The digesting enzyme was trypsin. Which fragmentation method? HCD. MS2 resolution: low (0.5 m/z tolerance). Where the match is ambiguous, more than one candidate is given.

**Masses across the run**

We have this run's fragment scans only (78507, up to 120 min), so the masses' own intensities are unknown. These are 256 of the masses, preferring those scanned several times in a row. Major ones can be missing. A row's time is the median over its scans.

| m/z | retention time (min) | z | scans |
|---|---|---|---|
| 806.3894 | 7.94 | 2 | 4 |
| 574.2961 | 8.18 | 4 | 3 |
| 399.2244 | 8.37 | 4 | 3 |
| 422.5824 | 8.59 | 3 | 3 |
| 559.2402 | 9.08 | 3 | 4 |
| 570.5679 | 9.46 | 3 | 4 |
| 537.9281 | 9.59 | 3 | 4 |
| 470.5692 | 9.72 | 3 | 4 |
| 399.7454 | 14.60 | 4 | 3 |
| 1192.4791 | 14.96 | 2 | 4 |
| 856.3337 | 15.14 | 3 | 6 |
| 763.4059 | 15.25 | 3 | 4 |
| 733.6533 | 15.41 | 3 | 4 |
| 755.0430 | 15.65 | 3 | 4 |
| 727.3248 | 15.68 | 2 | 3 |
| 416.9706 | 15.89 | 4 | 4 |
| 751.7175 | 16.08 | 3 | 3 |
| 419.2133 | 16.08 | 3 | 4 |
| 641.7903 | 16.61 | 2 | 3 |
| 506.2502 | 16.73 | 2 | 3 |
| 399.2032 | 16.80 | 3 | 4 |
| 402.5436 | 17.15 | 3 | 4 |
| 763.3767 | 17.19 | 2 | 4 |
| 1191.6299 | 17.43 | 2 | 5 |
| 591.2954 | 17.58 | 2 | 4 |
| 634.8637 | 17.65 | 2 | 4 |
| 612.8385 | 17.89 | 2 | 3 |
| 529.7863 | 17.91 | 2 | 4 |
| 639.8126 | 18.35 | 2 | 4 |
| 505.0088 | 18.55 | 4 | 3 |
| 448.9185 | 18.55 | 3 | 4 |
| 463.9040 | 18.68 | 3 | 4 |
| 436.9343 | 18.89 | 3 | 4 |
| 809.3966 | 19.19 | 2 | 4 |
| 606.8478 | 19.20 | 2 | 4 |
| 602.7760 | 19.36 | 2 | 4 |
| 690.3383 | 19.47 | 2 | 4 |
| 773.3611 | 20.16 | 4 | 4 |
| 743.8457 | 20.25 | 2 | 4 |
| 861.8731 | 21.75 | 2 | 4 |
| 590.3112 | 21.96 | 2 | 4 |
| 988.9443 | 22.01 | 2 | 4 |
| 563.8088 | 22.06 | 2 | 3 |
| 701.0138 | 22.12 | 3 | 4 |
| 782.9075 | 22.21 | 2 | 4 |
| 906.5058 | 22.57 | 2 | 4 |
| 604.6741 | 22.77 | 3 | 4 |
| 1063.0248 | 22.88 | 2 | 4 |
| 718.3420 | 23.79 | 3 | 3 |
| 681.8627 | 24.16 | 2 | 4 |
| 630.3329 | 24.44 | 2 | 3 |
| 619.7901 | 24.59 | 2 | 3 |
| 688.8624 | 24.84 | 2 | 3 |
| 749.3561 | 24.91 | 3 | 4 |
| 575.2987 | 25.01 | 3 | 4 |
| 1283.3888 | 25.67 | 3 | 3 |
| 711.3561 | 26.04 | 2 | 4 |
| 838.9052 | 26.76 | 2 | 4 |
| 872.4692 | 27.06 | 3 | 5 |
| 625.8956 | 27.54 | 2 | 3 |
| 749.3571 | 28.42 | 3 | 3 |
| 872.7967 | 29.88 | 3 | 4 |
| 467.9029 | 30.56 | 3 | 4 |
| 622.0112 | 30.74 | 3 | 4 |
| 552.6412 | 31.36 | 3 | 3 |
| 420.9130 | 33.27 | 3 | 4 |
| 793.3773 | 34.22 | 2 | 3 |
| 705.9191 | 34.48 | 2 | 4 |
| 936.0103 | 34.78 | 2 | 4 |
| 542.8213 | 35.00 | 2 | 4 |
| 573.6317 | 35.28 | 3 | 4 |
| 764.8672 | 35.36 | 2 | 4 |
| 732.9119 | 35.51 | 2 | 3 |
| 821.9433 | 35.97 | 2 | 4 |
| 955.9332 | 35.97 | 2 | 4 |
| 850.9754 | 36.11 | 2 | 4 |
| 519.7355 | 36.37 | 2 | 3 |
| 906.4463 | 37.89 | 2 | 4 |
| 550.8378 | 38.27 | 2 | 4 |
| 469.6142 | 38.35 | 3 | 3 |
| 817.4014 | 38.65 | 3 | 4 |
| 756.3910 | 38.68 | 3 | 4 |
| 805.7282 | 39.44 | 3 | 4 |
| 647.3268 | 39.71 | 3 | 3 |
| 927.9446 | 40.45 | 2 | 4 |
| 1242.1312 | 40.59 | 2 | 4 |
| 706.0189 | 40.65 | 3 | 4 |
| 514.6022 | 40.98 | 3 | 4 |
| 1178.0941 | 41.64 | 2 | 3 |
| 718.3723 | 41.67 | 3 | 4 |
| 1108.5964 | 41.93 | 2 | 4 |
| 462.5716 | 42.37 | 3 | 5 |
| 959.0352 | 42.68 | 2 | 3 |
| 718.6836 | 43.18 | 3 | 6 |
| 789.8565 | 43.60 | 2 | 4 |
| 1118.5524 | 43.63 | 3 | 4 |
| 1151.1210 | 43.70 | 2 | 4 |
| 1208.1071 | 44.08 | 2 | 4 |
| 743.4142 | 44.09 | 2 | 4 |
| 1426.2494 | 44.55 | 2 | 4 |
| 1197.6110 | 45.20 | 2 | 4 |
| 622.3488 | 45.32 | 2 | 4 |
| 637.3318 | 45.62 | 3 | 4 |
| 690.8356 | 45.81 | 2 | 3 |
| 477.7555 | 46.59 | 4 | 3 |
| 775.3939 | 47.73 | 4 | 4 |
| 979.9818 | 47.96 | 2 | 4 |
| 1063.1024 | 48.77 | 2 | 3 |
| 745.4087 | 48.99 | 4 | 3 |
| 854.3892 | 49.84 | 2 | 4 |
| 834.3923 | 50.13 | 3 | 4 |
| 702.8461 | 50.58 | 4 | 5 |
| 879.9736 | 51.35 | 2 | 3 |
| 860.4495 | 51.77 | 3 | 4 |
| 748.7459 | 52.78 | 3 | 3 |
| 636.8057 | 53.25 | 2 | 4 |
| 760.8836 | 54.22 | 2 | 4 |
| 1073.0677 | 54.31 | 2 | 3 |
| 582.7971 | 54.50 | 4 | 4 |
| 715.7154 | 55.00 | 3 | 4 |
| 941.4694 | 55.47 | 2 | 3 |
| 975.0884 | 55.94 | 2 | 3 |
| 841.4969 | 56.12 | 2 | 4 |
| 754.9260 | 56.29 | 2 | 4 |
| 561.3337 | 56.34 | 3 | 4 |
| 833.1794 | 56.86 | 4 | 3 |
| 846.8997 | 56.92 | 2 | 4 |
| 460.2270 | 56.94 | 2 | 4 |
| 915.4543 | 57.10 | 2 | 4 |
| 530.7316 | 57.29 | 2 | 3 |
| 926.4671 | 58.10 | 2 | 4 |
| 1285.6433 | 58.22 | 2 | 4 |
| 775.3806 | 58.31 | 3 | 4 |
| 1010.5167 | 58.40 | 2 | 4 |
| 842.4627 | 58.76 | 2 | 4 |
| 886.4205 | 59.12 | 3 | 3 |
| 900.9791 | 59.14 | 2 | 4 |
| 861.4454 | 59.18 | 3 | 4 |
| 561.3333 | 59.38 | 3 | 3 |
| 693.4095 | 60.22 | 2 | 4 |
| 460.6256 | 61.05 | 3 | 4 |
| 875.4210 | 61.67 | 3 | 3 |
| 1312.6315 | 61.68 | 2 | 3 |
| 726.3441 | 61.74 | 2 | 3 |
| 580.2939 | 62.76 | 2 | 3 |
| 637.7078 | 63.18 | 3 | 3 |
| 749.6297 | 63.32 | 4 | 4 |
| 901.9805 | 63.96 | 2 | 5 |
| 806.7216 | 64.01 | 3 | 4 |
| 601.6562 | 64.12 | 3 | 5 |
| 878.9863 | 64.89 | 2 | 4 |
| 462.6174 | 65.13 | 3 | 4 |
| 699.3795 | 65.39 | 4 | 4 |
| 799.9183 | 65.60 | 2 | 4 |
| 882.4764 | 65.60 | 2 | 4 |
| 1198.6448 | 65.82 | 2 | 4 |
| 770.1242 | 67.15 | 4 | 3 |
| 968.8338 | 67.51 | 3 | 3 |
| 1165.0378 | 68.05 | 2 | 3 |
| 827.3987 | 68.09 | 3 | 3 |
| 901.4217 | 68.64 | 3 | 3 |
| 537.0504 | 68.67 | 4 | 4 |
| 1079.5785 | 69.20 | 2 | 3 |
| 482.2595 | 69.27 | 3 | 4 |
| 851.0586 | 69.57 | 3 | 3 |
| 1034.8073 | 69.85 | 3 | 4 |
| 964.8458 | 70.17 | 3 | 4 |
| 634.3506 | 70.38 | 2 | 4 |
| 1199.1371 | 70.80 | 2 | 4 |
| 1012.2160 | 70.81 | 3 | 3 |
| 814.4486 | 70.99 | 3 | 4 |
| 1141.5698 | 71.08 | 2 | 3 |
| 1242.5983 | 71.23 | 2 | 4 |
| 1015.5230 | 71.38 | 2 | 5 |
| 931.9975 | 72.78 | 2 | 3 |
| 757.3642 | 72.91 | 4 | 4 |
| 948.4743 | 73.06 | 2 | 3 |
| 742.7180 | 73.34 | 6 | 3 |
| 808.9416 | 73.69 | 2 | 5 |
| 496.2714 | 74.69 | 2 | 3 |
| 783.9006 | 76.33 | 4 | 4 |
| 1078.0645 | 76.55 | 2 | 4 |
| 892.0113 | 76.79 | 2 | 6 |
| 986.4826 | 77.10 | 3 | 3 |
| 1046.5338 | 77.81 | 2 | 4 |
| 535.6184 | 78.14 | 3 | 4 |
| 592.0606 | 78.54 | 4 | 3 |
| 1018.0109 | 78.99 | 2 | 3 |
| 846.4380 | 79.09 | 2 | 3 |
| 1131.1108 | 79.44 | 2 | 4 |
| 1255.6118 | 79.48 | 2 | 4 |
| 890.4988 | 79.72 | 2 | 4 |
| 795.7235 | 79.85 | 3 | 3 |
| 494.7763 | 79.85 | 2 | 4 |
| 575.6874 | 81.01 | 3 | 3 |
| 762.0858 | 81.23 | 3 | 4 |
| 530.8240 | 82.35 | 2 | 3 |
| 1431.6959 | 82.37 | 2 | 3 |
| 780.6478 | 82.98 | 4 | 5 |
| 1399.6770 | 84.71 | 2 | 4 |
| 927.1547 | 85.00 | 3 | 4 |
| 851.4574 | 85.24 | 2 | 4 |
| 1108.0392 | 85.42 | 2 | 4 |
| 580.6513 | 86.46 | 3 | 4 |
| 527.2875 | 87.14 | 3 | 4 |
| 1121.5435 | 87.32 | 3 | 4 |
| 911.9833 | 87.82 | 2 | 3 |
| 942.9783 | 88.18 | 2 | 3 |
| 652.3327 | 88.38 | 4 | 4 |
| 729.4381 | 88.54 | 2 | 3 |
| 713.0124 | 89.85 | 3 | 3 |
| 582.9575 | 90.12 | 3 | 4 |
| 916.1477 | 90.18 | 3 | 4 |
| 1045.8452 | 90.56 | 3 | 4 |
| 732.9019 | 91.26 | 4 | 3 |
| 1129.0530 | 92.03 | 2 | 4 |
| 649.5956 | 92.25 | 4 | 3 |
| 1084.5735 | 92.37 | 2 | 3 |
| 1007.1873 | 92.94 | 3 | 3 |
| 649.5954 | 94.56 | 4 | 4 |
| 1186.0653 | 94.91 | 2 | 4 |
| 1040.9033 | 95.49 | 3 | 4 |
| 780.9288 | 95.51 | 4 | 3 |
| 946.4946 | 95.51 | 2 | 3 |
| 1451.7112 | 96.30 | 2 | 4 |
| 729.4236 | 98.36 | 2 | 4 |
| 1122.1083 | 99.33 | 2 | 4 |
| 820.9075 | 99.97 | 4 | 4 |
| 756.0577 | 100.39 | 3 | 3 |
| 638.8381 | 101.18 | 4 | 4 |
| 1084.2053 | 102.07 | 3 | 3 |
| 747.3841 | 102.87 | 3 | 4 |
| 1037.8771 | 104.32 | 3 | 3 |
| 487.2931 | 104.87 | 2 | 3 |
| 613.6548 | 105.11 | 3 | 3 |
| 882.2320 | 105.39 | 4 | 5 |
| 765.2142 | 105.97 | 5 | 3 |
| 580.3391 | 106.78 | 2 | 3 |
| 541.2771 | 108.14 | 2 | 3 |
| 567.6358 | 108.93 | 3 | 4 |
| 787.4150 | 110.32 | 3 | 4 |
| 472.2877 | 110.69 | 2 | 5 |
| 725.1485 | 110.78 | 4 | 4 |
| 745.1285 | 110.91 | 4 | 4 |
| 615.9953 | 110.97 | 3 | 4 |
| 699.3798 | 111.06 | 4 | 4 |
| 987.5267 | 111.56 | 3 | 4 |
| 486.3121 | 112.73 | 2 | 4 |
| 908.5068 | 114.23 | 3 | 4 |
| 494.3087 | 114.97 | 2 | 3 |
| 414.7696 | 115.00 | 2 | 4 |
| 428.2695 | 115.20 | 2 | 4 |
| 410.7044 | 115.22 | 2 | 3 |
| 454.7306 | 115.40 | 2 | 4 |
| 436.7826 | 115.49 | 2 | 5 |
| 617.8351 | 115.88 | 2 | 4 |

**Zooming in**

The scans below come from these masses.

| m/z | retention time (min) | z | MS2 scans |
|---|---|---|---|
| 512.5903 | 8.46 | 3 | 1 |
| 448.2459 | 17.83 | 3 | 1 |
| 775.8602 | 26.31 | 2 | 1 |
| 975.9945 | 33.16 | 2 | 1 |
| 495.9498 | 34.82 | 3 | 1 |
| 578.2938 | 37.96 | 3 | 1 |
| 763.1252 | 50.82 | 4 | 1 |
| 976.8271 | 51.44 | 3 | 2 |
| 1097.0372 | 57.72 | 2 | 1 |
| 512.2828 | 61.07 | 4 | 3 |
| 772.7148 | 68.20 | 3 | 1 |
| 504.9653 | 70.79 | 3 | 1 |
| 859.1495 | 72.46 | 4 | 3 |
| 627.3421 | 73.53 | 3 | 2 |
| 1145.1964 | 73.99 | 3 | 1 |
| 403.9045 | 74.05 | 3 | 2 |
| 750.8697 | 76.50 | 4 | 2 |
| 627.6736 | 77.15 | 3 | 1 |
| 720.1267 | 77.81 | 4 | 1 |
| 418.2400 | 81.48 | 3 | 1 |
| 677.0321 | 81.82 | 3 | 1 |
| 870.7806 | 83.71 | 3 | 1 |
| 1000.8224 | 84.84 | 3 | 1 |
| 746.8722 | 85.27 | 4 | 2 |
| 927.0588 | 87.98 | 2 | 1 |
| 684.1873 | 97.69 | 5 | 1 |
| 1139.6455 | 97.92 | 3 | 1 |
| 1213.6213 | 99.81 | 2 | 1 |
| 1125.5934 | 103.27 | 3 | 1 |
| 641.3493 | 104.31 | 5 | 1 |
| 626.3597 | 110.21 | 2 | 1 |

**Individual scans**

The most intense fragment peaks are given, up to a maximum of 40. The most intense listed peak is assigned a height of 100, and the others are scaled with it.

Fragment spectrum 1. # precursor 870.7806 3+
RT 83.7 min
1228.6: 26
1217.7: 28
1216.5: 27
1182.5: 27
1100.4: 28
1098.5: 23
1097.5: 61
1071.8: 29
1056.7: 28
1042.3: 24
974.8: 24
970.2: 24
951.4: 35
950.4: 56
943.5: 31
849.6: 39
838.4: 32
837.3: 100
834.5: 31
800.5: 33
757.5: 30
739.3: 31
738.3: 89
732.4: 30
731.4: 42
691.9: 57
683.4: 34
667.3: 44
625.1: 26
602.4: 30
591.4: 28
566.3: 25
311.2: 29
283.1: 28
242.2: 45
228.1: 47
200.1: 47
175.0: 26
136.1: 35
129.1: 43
Annotation:
y7	837.3
y6	738.3
y9	1097.5
b13^2	691.9
y8	950.4
b2	228.1
a2	200.1
y5	667.3
Imm-Y	136.1
y8 iso1	951.4
y7 iso1	838.4
y6 iso1	739.3
b14^2	757.5
b3-H2O	311.2
b10	1100.4
y10	1228.6
y1	175.0
y4	566.3
y9 iso1	1098.5
ID: NLTFNGKPIDPNAMFLVATNNYR
How sure: 90%

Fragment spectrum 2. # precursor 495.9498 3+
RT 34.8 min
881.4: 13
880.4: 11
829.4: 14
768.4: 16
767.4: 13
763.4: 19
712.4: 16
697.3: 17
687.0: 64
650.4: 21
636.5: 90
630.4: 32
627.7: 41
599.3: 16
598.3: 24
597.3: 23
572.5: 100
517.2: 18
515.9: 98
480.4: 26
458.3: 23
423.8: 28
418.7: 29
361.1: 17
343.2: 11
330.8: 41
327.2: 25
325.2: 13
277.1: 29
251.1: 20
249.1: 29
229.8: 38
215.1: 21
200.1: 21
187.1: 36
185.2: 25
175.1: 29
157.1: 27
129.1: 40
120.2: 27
Annotation: none made
ID: not identified

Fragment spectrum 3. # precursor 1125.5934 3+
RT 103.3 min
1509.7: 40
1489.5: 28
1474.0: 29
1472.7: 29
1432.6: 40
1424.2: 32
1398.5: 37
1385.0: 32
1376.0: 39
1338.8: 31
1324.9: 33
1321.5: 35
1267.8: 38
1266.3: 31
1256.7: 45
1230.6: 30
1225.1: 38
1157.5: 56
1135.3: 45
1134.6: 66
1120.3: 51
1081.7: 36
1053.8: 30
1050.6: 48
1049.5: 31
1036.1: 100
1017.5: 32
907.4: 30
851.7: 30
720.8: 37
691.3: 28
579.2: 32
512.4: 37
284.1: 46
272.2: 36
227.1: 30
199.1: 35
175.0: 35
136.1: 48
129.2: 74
Annotation:
y28^3	1036.1
y9	1157.5
Imm-Y	136.1
y26^2	1432.6
y25^2	1376.0
y23^2	1267.8
y12^2	720.8
b5	512.4
y1	175.0
y24^2	1324.9
y7	907.4
y27^2	1489.5
y5	691.3
ID: GIVKNLTDYGAFVDLGGVDGLLHITDMAWKR
How sure: 90%

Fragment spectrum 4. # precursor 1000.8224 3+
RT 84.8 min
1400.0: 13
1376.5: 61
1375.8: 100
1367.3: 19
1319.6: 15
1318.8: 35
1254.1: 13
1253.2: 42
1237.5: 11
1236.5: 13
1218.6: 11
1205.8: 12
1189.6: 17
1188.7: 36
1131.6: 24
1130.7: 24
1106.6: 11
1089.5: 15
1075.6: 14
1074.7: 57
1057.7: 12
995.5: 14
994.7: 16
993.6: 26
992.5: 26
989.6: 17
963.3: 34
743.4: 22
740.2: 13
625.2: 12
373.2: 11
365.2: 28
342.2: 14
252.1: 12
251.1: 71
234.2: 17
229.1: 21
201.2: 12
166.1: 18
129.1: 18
Annotation:
y24^2	1375.8
b2	251.1
y19^2	1074.7
y22^2	1253.2
y21^2	1188.7
y23^2	1318.8
y25^3	963.3
b3	365.2
y18-NH3^2 or y18-H2O^2	992.5
y3-H2O	342.2
b6	740.2
b21-H2O^2	1205.8
b5	625.2
b9	1057.7
ID: LHNMEDLFGEVM[Oxidation]VPTEEVVEIRGGQR
How sure: 90%

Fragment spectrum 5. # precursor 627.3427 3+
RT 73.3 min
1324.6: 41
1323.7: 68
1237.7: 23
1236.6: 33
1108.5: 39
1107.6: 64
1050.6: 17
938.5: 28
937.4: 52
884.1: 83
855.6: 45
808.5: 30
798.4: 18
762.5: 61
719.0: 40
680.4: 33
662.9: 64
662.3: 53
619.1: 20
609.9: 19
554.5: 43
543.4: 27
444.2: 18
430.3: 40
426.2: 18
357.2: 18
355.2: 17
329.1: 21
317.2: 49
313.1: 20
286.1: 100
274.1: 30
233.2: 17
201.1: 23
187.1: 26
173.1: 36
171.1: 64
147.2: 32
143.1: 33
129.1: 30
Annotation:
b3	286.1
y17^2	884.1
y12	1323.7
y10	1107.6
b2	171.1
y14^2	762.5
y12^2	662.3
y8	937.4
y3	317.2
y16^2	855.6
y10^2	554.5
y12 iso1	1324.6
y4	430.3
y13^2	719.0
y10 iso1	1108.5
y6	680.4
y11	1236.6
a2	143.1
y1	147.2
y7	808.5
y1-H2O	129.1
y8 iso1	938.5
y5	543.4
y11 iso1	1237.7
a4	329.1
y11^2	619.1
y11-H2O^2	609.9
y15^2	798.4
b4	357.2
b5-H2O	426.2
b5	444.2
y9	1050.6
ID: LGDASLSEGLEQHLLGLK
How sure: 99%

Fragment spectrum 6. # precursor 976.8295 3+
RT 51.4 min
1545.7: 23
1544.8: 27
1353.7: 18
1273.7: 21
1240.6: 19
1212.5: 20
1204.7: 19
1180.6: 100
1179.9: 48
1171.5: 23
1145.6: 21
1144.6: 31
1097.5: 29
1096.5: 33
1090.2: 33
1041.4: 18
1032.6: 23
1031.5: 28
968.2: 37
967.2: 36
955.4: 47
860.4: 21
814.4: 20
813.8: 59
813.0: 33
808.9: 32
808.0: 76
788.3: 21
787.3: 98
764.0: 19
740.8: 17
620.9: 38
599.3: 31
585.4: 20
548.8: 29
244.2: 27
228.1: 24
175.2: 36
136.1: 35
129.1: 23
Annotation:
b12^2	620.9
y1	175.2
Imm-Y	136.1
y9	1096.5
y10^2	599.3
y9^2	548.8
b9-H2O	860.4
a12	1212.5
b11^2	585.4
b12	1240.6
y21^2	1204.7
b10	1041.4
b13	1353.7
ID: IVGIHTEGAYQAIYVDTPGLHMEEKR picked at isotope +1
How sure: 40%

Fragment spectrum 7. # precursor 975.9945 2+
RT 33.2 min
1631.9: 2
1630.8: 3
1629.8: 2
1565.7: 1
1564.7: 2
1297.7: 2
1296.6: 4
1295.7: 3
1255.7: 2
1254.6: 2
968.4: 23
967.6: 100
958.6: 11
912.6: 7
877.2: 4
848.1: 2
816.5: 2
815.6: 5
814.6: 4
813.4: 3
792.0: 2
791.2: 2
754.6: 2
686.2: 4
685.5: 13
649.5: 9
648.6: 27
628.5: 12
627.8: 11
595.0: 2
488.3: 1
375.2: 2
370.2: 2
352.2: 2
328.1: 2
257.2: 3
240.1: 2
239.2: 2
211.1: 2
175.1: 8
Annotation:
y11^2	685.5
y10^2	627.8
y1	175.1
b14-H2O^2	815.6
b14-NH3	1630.8
b2	257.2
y6	813.4
b14-NH3 iso1	1631.9
b3-H2O	352.2
b2-NH3	240.1
b2-H2O	239.2
ID: QQLPDDATLRHQIMER
How sure: 90%

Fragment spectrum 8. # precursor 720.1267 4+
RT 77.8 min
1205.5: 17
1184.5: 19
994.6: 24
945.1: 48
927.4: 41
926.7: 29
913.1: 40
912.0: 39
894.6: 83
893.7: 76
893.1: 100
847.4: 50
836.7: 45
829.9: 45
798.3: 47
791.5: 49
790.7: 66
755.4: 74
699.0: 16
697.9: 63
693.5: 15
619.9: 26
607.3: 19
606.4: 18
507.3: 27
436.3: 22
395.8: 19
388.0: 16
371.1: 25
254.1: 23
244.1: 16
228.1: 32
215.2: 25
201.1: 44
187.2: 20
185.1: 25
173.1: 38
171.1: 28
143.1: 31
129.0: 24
Annotation:
y26^3	893.1
y14^2	755.4
y15^2	790.7
y13^2	697.9
y16^2	847.4
y23^3	798.3
y24^3	836.7
b2	201.1
y17^2	912.0
a2	173.1
y11^2	619.9
b4	371.1
b3-H2O	254.1
b12	1184.5
a3 or y2-H2O	244.1
ID: VTAVDAK[Trimethyl]GATVELADGVEGYLRASEASR
How sure: 35%

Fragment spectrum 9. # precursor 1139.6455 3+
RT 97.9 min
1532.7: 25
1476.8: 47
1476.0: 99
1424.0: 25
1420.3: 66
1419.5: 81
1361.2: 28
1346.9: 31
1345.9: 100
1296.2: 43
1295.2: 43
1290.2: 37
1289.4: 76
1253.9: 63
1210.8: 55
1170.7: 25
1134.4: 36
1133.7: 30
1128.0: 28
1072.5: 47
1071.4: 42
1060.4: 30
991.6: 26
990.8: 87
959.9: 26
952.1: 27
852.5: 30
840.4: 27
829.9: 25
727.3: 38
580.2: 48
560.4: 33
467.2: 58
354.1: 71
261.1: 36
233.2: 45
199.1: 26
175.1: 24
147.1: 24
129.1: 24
Annotation:
y25^2	1345.9
y27^2	1476.0
y26^2	1419.5
y24^2	1289.4
b3	354.1
y23^2	1253.9
b4	467.2
b5	580.2
y19^2	1072.5
b6	727.3
b24^2	1290.2
parent-H2O^3	1133.7
y15^2	852.5
y17^2	952.1
b7	840.4
b2-H2O	199.1
y28^2	1532.7
y1	175.1
ID: TDHILFIASGAFQIAKPSDLIPELQGRLPIR
How sure: 90%

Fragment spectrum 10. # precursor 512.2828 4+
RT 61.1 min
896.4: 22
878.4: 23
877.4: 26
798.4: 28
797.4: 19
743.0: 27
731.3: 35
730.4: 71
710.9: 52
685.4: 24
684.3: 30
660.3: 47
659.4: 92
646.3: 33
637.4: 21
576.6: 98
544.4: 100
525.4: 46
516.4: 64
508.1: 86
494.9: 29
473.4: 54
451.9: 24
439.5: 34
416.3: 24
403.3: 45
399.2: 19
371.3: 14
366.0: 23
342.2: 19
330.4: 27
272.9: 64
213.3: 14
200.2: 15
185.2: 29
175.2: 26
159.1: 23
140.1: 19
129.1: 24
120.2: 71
Annotation:
y5	544.4
b10-H2O^2	576.6
y6	659.4
parent-H2O^4	508.1
y7	730.4
Imm-F	120.2
y5^2	272.9
y4	473.4
y6 iso1	660.3
y7 iso1	731.3
y8^2	439.5
y8	877.4
y3 or b4	416.3
y1-H2O	129.1
b3^2	159.1
y7^2	366.0
b8-NH3	896.4
b4-NH3 or y3-NH3	399.2
b7-NH3	797.4
ID: QTSVERLVQQFADAGIRK
How sure: 90%

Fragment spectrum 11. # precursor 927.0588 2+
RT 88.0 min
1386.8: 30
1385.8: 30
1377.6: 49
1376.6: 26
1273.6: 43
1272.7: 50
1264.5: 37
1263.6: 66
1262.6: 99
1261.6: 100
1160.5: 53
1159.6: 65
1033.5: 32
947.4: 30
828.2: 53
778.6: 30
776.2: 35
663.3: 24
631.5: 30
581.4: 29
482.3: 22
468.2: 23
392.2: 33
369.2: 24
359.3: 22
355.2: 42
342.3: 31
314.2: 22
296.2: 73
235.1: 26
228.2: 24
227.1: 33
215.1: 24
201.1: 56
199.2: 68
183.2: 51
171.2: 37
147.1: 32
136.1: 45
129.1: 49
Annotation:
b2	199.2
y10	1159.6
y10 iso1	1160.5
y15^2	828.2
y11	1272.7
y1-H2O	129.1
y11 iso1	1273.6
b4	355.2
a2	171.2
y1	147.1
y12	1385.8
y12 iso1	1386.8
y14^2	778.6
b6	581.4
b5	468.2
ID: VVVGLLLGEVIRTN[Deamidated]ELK
How sure: 55%

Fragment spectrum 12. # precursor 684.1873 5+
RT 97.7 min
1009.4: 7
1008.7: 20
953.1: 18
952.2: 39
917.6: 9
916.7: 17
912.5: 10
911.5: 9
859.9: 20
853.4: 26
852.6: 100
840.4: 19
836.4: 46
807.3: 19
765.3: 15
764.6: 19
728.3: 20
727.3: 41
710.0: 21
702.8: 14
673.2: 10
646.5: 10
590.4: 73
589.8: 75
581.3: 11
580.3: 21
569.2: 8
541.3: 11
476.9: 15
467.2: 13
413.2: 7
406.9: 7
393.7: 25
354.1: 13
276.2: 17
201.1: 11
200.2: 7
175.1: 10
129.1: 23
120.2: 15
Same neutral mass as scan 9, at another charge and at about the same time. The peaks in common include that scan's b3, b4, b5, b6, b7, y1, y15^2 and y17^2.
Annotation:
y15^2	852.6
y10^2	589.8
y23^3	836.4
b6	727.3
y17^2	952.2
b5	580.3
b6 iso1	728.3
y24^3	859.9
y18^2	1008.7
b7	840.4
y22^3	807.3
y20^3	764.6
y16^2	916.7
Imm-F	120.2
y8^2	476.9
y12^2	702.8
b3	354.1
b4	467.2
y9^2	541.3
b5 iso1	581.3
y11^2	646.5
y1	175.1
b8	911.5
ID: TDHILFIASGAFQIAKPSDLIPELQGRLPIR
How sure: 99%

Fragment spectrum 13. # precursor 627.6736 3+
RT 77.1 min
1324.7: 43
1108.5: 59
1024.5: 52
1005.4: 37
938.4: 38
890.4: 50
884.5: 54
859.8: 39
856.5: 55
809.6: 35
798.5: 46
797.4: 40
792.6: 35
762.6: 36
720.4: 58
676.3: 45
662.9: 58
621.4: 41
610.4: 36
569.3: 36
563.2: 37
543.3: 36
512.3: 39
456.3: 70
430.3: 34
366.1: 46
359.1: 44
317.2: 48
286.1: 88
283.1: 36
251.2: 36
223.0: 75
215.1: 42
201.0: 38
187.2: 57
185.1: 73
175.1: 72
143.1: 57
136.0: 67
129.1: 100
Against scan 5, this peptide measures about 0.99 Da heavier. Recurring here: scan 5's b3, y3, y4, y5, y15^2 and y17^2.
Annotation:
y1-H2O	129.1
b3	286.1
y10	1108.5
y12^2	662.9
a2	143.1
y17^2	884.5
y3	317.2
y15^2	798.5
y12	1324.7
y8	938.4
y5	543.3
y7	809.6
y4	430.3
ID: LGDASLSEGLEQ[Deamidated]HLLGLK
How sure: 95%

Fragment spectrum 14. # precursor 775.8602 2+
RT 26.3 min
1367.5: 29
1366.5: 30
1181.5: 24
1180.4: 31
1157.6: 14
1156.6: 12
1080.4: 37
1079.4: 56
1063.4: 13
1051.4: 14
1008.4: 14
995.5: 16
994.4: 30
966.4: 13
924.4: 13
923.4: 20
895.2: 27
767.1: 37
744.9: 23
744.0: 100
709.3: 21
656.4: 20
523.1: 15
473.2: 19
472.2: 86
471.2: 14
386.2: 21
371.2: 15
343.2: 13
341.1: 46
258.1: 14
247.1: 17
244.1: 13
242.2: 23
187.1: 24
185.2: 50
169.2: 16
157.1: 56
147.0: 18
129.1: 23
Annotation:
y5	472.2
a2	157.1
b12	1079.4
b2	185.2
parent-H2O^2	767.1
b12 iso1	1080.4
y13	1180.4
y15	1366.5
y11	994.4
y15 iso1	1367.5
y13 iso1	1181.5
b3	242.2
y10	923.4
y5 iso1	473.2
y2	247.1
y11 iso1	995.5
b4	371.2
a12	1051.4
b11	1008.4
a4	343.2
y10 iso1	924.4
ID: LAGEGEAGEHGAPAGDL
How sure: 99%

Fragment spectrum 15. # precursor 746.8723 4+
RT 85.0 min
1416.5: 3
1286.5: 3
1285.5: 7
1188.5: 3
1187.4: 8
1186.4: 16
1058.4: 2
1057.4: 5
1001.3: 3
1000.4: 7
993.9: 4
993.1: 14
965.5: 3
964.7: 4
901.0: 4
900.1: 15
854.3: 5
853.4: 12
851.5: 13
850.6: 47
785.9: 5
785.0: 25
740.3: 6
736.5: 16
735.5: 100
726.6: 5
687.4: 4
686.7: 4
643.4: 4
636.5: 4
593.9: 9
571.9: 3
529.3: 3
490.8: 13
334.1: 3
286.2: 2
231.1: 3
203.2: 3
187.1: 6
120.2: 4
Annotation:
y13^2	735.5
y15^2	850.6
y14^2	785.0
b10	1186.4
y16^2	900.1
y18^2	993.1
y13^3	490.8
b7	853.4
b10^2	593.9
b10 iso1	1187.4
b8	1000.4
b11	1285.5
b6	740.3
b7 iso1	854.3
b9	1057.4
y11^2	636.5
y17^2	964.7
b8 iso1	1001.3
b11 iso1	1286.5
y10^2	571.9
b12	1416.5
b9^2	529.3
y2-NH3	286.2
b9 iso1	1058.4
ID: LHNMEDLFGEVMVPTEEVVEIRGGQR
How sure: 90%

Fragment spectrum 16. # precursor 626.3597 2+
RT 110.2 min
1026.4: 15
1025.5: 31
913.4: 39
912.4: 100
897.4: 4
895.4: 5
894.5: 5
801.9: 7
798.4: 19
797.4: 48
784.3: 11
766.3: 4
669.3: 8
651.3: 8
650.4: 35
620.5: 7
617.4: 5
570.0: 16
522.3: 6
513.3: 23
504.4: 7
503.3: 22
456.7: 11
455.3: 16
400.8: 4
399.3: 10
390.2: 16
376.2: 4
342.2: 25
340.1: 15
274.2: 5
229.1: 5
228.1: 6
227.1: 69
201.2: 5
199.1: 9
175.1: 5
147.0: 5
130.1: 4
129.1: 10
Annotation:
y7	912.4
b2	227.1
y6	797.4
y7 iso1	913.4
y5	650.4
y8	1025.5
y8^2	513.3
y4	503.3
y6 iso1	798.4
y9^2	570.0
y3	390.2
b4	455.3
b3	340.1
y8 iso1	1026.4
y7^2	456.7
y6^2	399.3
y1-H2O	129.1
a2	199.1
y5 iso1	651.3
y4 iso1	504.4
y7-NH3	895.4
parent-H2O^2	617.4
y7-H2O	894.5
y1	147.0
ID: [Acetyl]-ALLDFFLSRK
How sure: 99%

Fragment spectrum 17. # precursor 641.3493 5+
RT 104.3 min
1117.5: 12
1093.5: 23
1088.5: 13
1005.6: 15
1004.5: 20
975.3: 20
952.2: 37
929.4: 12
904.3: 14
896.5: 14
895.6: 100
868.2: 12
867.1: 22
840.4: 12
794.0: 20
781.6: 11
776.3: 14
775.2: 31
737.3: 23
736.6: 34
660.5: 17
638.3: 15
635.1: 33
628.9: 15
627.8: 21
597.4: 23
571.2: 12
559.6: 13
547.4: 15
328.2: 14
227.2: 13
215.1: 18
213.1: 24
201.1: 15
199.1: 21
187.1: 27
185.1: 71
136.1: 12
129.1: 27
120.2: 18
Annotation:
y15^2	895.6
a2	185.1
y16^2	952.2
y16^3	635.1
y6	775.2
b2	213.1
y15^3	597.4
y14^2	867.1
y10^2	627.8
b18^2	975.3
y8	1004.5
Imm-F	120.2
y8 iso1	1005.6
y6 iso1	776.3
b3	328.2
y9^2	559.6
a10	1088.5
y9	1117.5
ID: IVDVSEKESEALLGFLFAHITKPEFQVR
How sure: 90%

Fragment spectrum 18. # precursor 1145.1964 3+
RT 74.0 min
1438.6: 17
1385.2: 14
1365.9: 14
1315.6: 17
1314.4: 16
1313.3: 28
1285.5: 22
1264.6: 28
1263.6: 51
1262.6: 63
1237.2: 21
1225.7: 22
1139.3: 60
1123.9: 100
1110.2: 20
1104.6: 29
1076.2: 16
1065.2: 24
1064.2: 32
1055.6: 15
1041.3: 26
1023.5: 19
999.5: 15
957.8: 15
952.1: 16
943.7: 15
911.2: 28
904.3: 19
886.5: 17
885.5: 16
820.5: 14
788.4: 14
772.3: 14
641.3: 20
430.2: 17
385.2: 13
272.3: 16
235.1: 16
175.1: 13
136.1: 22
Annotation: none made
ID: no peptide assigned

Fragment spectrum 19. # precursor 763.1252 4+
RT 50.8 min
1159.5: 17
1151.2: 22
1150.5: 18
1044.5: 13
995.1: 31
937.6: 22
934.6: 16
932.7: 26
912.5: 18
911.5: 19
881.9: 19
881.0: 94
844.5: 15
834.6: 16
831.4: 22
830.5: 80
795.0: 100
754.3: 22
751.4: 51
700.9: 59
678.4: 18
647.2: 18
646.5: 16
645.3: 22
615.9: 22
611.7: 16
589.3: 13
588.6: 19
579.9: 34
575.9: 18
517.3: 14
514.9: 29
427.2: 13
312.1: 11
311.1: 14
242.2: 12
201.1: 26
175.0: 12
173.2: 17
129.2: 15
Annotation: none made
ID: none found

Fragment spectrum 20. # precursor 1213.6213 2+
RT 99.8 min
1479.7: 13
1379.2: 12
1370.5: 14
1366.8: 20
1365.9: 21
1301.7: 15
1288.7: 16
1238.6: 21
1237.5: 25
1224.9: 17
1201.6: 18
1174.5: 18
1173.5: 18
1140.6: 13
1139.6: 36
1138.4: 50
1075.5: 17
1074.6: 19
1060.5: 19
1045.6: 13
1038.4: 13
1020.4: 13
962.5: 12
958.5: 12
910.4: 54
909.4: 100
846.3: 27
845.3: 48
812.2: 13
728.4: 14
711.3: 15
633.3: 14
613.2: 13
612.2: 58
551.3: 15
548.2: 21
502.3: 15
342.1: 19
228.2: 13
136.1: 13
Annotation:
b7	909.4
b7 iso1	910.4
b3	342.1
y10	1173.5
y11	1301.7
y5	633.3
b8-H2O	1020.4
Imm-Y	136.1
b8	1038.4
ID: KNVKEYFESKPSEINTTHFK
How sure: 90%
Lower-ranked matches: LLDFGSLSNLQVTQPTVGM[Oxidation]NFK picked at isotope +1 (prob. 5%)

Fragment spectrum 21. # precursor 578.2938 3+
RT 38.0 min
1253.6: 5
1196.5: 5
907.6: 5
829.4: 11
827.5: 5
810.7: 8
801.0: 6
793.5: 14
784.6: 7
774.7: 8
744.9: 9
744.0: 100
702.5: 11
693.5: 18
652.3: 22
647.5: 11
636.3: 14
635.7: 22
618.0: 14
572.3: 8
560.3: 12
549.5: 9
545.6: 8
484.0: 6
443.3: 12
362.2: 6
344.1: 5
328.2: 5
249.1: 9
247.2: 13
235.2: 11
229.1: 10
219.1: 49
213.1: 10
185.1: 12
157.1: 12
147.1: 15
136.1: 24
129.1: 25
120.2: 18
Annotation:
y14^2	744.0
a2	219.1
y1-H2O	129.1
Imm-Y	136.1
y12^2	635.7
y13^2	693.5
Imm-F	120.2
y1	147.1
y15^2	793.5
b2	247.2
b2-H2O	229.1
y15-H2O^2	784.6
y4	362.2
y11-NH3	1196.5
y4-H2O	344.1
y12-NH3	1253.6
ID: FVTDGANVRFTYAGSK
How sure: 90%

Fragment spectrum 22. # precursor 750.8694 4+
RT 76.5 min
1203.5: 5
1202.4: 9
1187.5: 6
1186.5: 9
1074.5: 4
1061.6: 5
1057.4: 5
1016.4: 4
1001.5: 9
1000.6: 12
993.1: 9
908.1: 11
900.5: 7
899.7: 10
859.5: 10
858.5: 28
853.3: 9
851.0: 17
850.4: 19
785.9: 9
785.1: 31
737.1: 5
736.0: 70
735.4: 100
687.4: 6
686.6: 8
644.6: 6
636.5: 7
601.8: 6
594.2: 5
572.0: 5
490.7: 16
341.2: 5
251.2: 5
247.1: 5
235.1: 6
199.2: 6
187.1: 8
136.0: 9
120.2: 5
The same neutral mass as scan 4, in a different charge state, but 8 min earlier. Shared peaks include scan 4's b2, b9 and y19^2.
Annotation:
y13^2	735.4
y14^2	785.1
y15^2	858.5
y13^3	490.7
b8	1000.6
y16^2	908.1
b7	853.3
b10	1186.5
b8 iso1	1001.5
y6	686.6
y11^2	636.5
b10 iso1	1187.5
b9	1057.4
b2	251.2
Imm-F	120.2
y10^2	572.0
y19^2	1074.5
ID: LHNMEDLFGEVM[Oxidation]VPTEEVVEIRGGQR
How sure: 80%
Lower-ranked matches: LHNM[Oxidation]EDLFGEVMVPTEEVVEIRGGQR (prob. 10%)

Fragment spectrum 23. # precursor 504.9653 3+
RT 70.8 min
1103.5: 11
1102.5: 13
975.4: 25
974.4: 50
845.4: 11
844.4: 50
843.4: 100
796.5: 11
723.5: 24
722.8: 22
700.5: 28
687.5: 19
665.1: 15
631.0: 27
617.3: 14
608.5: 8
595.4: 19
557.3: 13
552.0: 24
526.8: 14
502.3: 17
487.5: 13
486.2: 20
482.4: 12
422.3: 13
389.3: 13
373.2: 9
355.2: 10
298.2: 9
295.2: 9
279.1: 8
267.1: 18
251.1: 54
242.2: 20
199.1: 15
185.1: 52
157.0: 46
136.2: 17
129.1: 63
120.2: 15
Annotation:
y7	843.4
b2	185.1
y7 iso1	844.4
y8	974.4
a2 or y1-H2O	157.0
y12^2	700.5
y8 iso1	975.4
y9^2	552.0
y4	502.3
y11^2	665.1
y5	617.3
y9	1102.5
y3	389.3
y7^2	422.3
y9 iso1	1103.5
b3	298.2
y10^2	608.5
ID: IALLKMPEDLLTR
How sure: 99%

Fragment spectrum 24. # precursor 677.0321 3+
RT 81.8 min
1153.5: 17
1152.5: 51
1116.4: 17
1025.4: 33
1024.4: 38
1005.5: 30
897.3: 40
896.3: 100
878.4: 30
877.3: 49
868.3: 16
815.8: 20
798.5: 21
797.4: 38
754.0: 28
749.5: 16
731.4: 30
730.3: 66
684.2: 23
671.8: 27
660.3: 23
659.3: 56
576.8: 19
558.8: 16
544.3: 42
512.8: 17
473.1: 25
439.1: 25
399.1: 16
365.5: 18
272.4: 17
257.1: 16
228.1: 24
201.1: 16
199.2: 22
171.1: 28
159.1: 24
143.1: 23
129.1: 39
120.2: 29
Relative to scan 10, the neutral mass is about 17.03 Da lighter. Recurring here: scan 10's y4, y5, y6, y7, y8 and y8^2.
Annotation:
b8	896.3
y7	730.3
y6	659.3
b10	1152.5
y8	877.3
y5	544.3
b8 iso1	897.3
b7	797.4
b9	1024.4
y7 iso1	731.4
y9	1005.5
Imm-F	120.2
y8^2	439.1
y4	473.1
b6	684.2
y6 iso1	660.3
b7 iso1	798.5
y14^2	815.8
b10^2	576.8
b10 iso1	1153.5
b9^2	512.8
y10-NH3^2 or y10-H2O^2	558.8
b4	399.1
ID: [Gln->pyro-Glu]-QTSVERLVQQFADAGIRK
How sure: 99%

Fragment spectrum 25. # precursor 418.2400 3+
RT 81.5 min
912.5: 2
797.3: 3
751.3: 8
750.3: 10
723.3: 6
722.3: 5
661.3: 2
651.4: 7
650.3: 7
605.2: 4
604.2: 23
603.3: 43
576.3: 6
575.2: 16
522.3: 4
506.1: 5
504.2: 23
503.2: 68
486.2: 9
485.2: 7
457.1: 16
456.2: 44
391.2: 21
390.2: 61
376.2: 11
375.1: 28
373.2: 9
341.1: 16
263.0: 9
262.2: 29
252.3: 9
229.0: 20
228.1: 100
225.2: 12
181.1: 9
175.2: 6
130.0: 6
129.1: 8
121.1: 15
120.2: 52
Compared with scan 16, this peptide measures about 0.99 Da heavier. The peaks in common include scan 16's y3, y4, y5, y6 and y7.
Annotation:
b2	228.1
y4	503.2
y3	390.2
Imm-F	120.2
b4	456.2
b5	603.3
y4 iso1	504.2
b5 iso1	604.2
y3 iso1	391.2
b3	341.1
b4 iso1	457.1
b6	750.3
y4-NH3	486.2
y4^2	252.3
y3-NH3	373.2
y1-H2O	129.1
y5	650.3
y4-H2O	485.2
y6	797.3
y7	912.5
ID: [Carbamyl]-ALLDFFLSRK
How sure: 90%

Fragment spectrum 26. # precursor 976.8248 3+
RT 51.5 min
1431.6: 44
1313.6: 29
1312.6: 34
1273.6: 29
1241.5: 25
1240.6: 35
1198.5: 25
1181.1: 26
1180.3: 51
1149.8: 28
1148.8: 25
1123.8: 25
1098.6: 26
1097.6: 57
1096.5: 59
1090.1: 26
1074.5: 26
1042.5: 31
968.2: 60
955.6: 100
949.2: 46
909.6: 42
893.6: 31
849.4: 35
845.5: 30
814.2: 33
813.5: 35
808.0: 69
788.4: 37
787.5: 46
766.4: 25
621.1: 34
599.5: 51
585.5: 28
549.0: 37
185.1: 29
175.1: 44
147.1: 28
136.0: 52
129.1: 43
Annotation:
y9	1096.5
Imm-Y	136.0
y10^2	599.5
y1	175.1
y9^2	549.0
y22^3	849.4
y11	1312.6
y22^2	1273.6
a2	185.1
y19^2	1090.1
ID: IVGIHTEGAYQ[Deamidated]AIYVDTPGLHMEEKR
How sure: 30%

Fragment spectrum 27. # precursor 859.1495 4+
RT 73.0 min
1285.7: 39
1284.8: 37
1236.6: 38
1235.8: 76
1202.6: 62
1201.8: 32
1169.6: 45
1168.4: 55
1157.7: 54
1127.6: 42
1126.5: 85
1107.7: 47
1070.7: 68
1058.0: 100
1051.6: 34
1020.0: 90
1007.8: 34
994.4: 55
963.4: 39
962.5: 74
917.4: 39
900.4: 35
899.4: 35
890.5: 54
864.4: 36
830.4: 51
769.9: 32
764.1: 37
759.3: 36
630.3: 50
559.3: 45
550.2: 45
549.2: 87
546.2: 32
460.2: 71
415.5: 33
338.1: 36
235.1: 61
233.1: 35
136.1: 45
Annotation:
b21^2	1235.8
y4	460.2
b11	1202.6
b7	830.4
y6	630.3
y5	559.3
Imm-Y	136.1
y9	963.4
b8	917.4
b6	759.3
y8	864.4
b4	546.2
ID: RYPEVNASIDGDDVVYHNYFDVSM[Oxidation]AVSTPR picked at isotope +1
How sure: 75%
Lower-ranked matches: RYPEVNASIDGDDVVYHN[Deamidated]YFDVSM[Oxidation]AVSTPR (prob. 10%)

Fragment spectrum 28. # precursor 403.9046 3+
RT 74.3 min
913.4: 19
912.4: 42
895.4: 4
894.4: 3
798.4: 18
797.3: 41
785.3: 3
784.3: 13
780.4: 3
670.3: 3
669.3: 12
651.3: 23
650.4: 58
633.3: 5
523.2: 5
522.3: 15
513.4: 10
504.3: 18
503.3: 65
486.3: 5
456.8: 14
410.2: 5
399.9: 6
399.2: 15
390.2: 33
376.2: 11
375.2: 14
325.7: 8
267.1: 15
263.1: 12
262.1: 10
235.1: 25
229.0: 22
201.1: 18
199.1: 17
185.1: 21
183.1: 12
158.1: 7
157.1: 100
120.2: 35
Relative to scan 16, the neutral mass is about 42.01 Da lighter. Shared peaks include scan 16's y3, y4, y5, y6, y6^2, y7, y7^2 and y8^2. Moved by the same mass: scan 16's b2 to 185.1.
Annotation:
a2	157.1
y4	503.3
y5	650.4
y7	912.4
y6	797.3
Imm-F	120.2
y3	390.2
y5 iso1	651.3
b2	185.1
y7 iso1	913.4
y6 iso1	798.4
y4 iso1	504.3
y6^2	399.2
y7^2	456.8
y8^2	513.4
y5^2	325.7
y4-NH3	486.3
y5-NH3	633.3
y7-NH3	895.4
y6-NH3	780.4
y7-H2O	894.4
ID: ALLDFFLSRK
How sure: 99%

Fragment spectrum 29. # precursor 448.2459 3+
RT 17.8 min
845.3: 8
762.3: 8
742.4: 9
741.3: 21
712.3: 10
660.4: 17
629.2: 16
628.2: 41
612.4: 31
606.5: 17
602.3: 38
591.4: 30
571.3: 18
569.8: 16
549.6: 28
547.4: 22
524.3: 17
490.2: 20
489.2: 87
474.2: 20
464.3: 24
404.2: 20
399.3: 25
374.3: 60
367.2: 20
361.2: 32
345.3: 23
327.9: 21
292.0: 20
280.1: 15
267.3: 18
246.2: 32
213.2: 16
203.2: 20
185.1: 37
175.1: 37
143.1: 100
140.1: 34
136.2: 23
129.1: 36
Annotation:
b2	143.1
y4	489.2
y3	374.3
b6	628.2
y5	602.3
y1-H2O	129.1
b7	741.3
b4	367.2
y4 iso1	490.2
b6 iso1	629.2
b3	280.1
b7 iso1	742.4
ID: AAHSFNLLDARK
How sure: 99%

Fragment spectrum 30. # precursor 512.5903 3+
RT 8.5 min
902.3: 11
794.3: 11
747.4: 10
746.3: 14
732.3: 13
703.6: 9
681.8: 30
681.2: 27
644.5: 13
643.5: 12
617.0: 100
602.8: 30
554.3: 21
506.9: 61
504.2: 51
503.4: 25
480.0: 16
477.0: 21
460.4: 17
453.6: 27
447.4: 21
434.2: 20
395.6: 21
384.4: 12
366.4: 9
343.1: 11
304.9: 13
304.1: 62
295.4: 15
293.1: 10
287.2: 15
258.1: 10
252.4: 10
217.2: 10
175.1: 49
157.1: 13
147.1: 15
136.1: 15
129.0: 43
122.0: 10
Annotation:
b10^2	617.0
y2	304.1
parent-H2O^3	506.9
y4	504.2
y1	175.1
b11^2	681.8
b6^2	395.6
b3	434.2
b7^2	460.4
Imm-Y	136.1
y6	746.3
y1-H2O	157.1
y3^2	217.2
ID: NRYRAEELAEER
How sure: 99%

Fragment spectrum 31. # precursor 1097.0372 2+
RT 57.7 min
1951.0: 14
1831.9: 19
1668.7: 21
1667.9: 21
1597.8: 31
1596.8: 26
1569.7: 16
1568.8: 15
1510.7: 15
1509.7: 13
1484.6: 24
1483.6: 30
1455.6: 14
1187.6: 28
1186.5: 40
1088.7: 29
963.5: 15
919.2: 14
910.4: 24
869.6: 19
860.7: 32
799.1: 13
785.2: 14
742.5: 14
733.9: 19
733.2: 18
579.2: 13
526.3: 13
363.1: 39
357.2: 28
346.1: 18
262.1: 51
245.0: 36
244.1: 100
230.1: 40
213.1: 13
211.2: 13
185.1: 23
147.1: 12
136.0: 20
Annotation:
y2-H2O	244.1
y2	262.1
b11	1186.5
y3	363.1
y16-H2O^2	860.7
b15 iso1	1597.8
b14	1483.6
b11 iso1	1187.6
b15	1596.8
b14 iso1	1484.6
y8	910.4
a2	185.1
b16 iso1	1668.7
b16	1667.9
Imm-Y	136.0
y16^2	869.6
y3-NH3	346.1
a15	1568.8
b14^2	742.5
a14	1455.6
y5-H2O	579.2
y4	526.3
b2	213.1
b15^2	799.1
ID: VLENAEGDRTTPSIIAYTQD
How sure: 90%

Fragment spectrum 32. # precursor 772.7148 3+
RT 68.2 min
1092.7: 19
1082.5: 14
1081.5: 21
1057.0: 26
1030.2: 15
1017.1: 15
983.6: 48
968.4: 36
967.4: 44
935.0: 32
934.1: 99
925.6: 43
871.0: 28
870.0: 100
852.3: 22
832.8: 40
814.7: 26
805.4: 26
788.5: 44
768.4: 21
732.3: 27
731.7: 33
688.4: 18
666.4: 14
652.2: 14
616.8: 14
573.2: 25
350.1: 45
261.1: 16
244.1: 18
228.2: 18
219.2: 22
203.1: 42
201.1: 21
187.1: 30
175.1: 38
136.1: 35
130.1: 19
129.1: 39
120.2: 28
Annotation:
y15^2	870.0
y16^2	934.1
y17^2	983.6
b3	350.1
y14^2	788.5
b2	203.1
y1	175.1
Imm-Y	136.1
y13^2	731.7
Imm-F	120.2
y18^2	1057.0
b15^2	814.7
b15-H2O^2	805.4
y4	573.2
y19^2	1092.7
y5	688.4
ID: MAFVQYLSGYAVEPADQRNR picked at isotope +1
How sure: 99%

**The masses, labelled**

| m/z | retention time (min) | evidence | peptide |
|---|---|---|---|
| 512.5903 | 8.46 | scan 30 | NRYRAEELAEER |
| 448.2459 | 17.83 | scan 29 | AAHSFNLLDARK |
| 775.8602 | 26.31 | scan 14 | LAGEGEAGEHGAPAGDL |
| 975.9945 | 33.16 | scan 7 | QQLPDDATLRHQIMER |
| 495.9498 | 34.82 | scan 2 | unknown |
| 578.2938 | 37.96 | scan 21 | FVTDGANVRFTYAGSK |
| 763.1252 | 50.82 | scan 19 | unknown |
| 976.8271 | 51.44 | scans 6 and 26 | IVGIHTEGAYQAIYVDTPGLHMEEKR picked at isotope +1 (only a guess) |
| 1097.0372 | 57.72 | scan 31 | VLENAEGDRTTPSIIAYTQD |
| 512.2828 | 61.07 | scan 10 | QTSVERLVQQFADAGIRK |
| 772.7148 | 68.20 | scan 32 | MAFVQYLSGYAVEPADQRNR picked at isotope +1 |
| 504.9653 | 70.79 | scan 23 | IALLKMPEDLLTR |
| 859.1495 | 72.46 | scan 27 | RYPEVNASIDGDDVVYHNYFDVSM[Oxidation]AVSTPR picked at isotope +1 (uncertain) |
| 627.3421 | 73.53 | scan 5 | LGDASLSEGLEQHLLGLK |
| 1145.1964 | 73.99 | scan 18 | unknown |
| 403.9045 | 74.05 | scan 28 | ALLDFFLSRK |
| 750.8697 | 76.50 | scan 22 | LHNMEDLFGEVM[Oxidation]VPTEEVVEIRGGQR (site uncertain) |
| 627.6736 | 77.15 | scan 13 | LGDASLSEGLEQ[Deamidated]HLLGLK |
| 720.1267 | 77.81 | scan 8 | VTAVDAK[Trimethyl]GATVELADGVEGYLRASEASR (only a guess) |
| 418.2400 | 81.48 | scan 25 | [Carbamyl]-ALLDFFLSRK |
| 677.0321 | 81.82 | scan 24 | [Gln->pyro-Glu]-QTSVERLVQQFADAGIRK |
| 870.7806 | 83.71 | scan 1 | NLTFNGKPIDPNAMFLVATNNYR |
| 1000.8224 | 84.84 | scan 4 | LHNMEDLFGEVM[Oxidation]VPTEEVVEIRGGQR |
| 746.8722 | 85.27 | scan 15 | LHNMEDLFGEVMVPTEEVVEIRGGQR |
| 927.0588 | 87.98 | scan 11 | VVVGLLLGEVIRTN[Deamidated]ELK (uncertain) |
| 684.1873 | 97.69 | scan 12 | TDHILFIASGAFQIAKPSDLIPELQGRLPIR |
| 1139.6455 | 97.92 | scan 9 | TDHILFIASGAFQIAKPSDLIPELQGRLPIR |
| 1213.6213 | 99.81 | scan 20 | KNVKEYFESKPSEINTTHFK |
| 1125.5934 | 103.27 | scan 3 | GIVKNLTDYGAFVDLGGVDGLLHITDMAWKR |
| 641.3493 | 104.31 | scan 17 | IVDVSEKESEALLGFLFAHITKPEFQVR |
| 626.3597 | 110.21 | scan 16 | [Acetyl]-ALLDFFLSRK |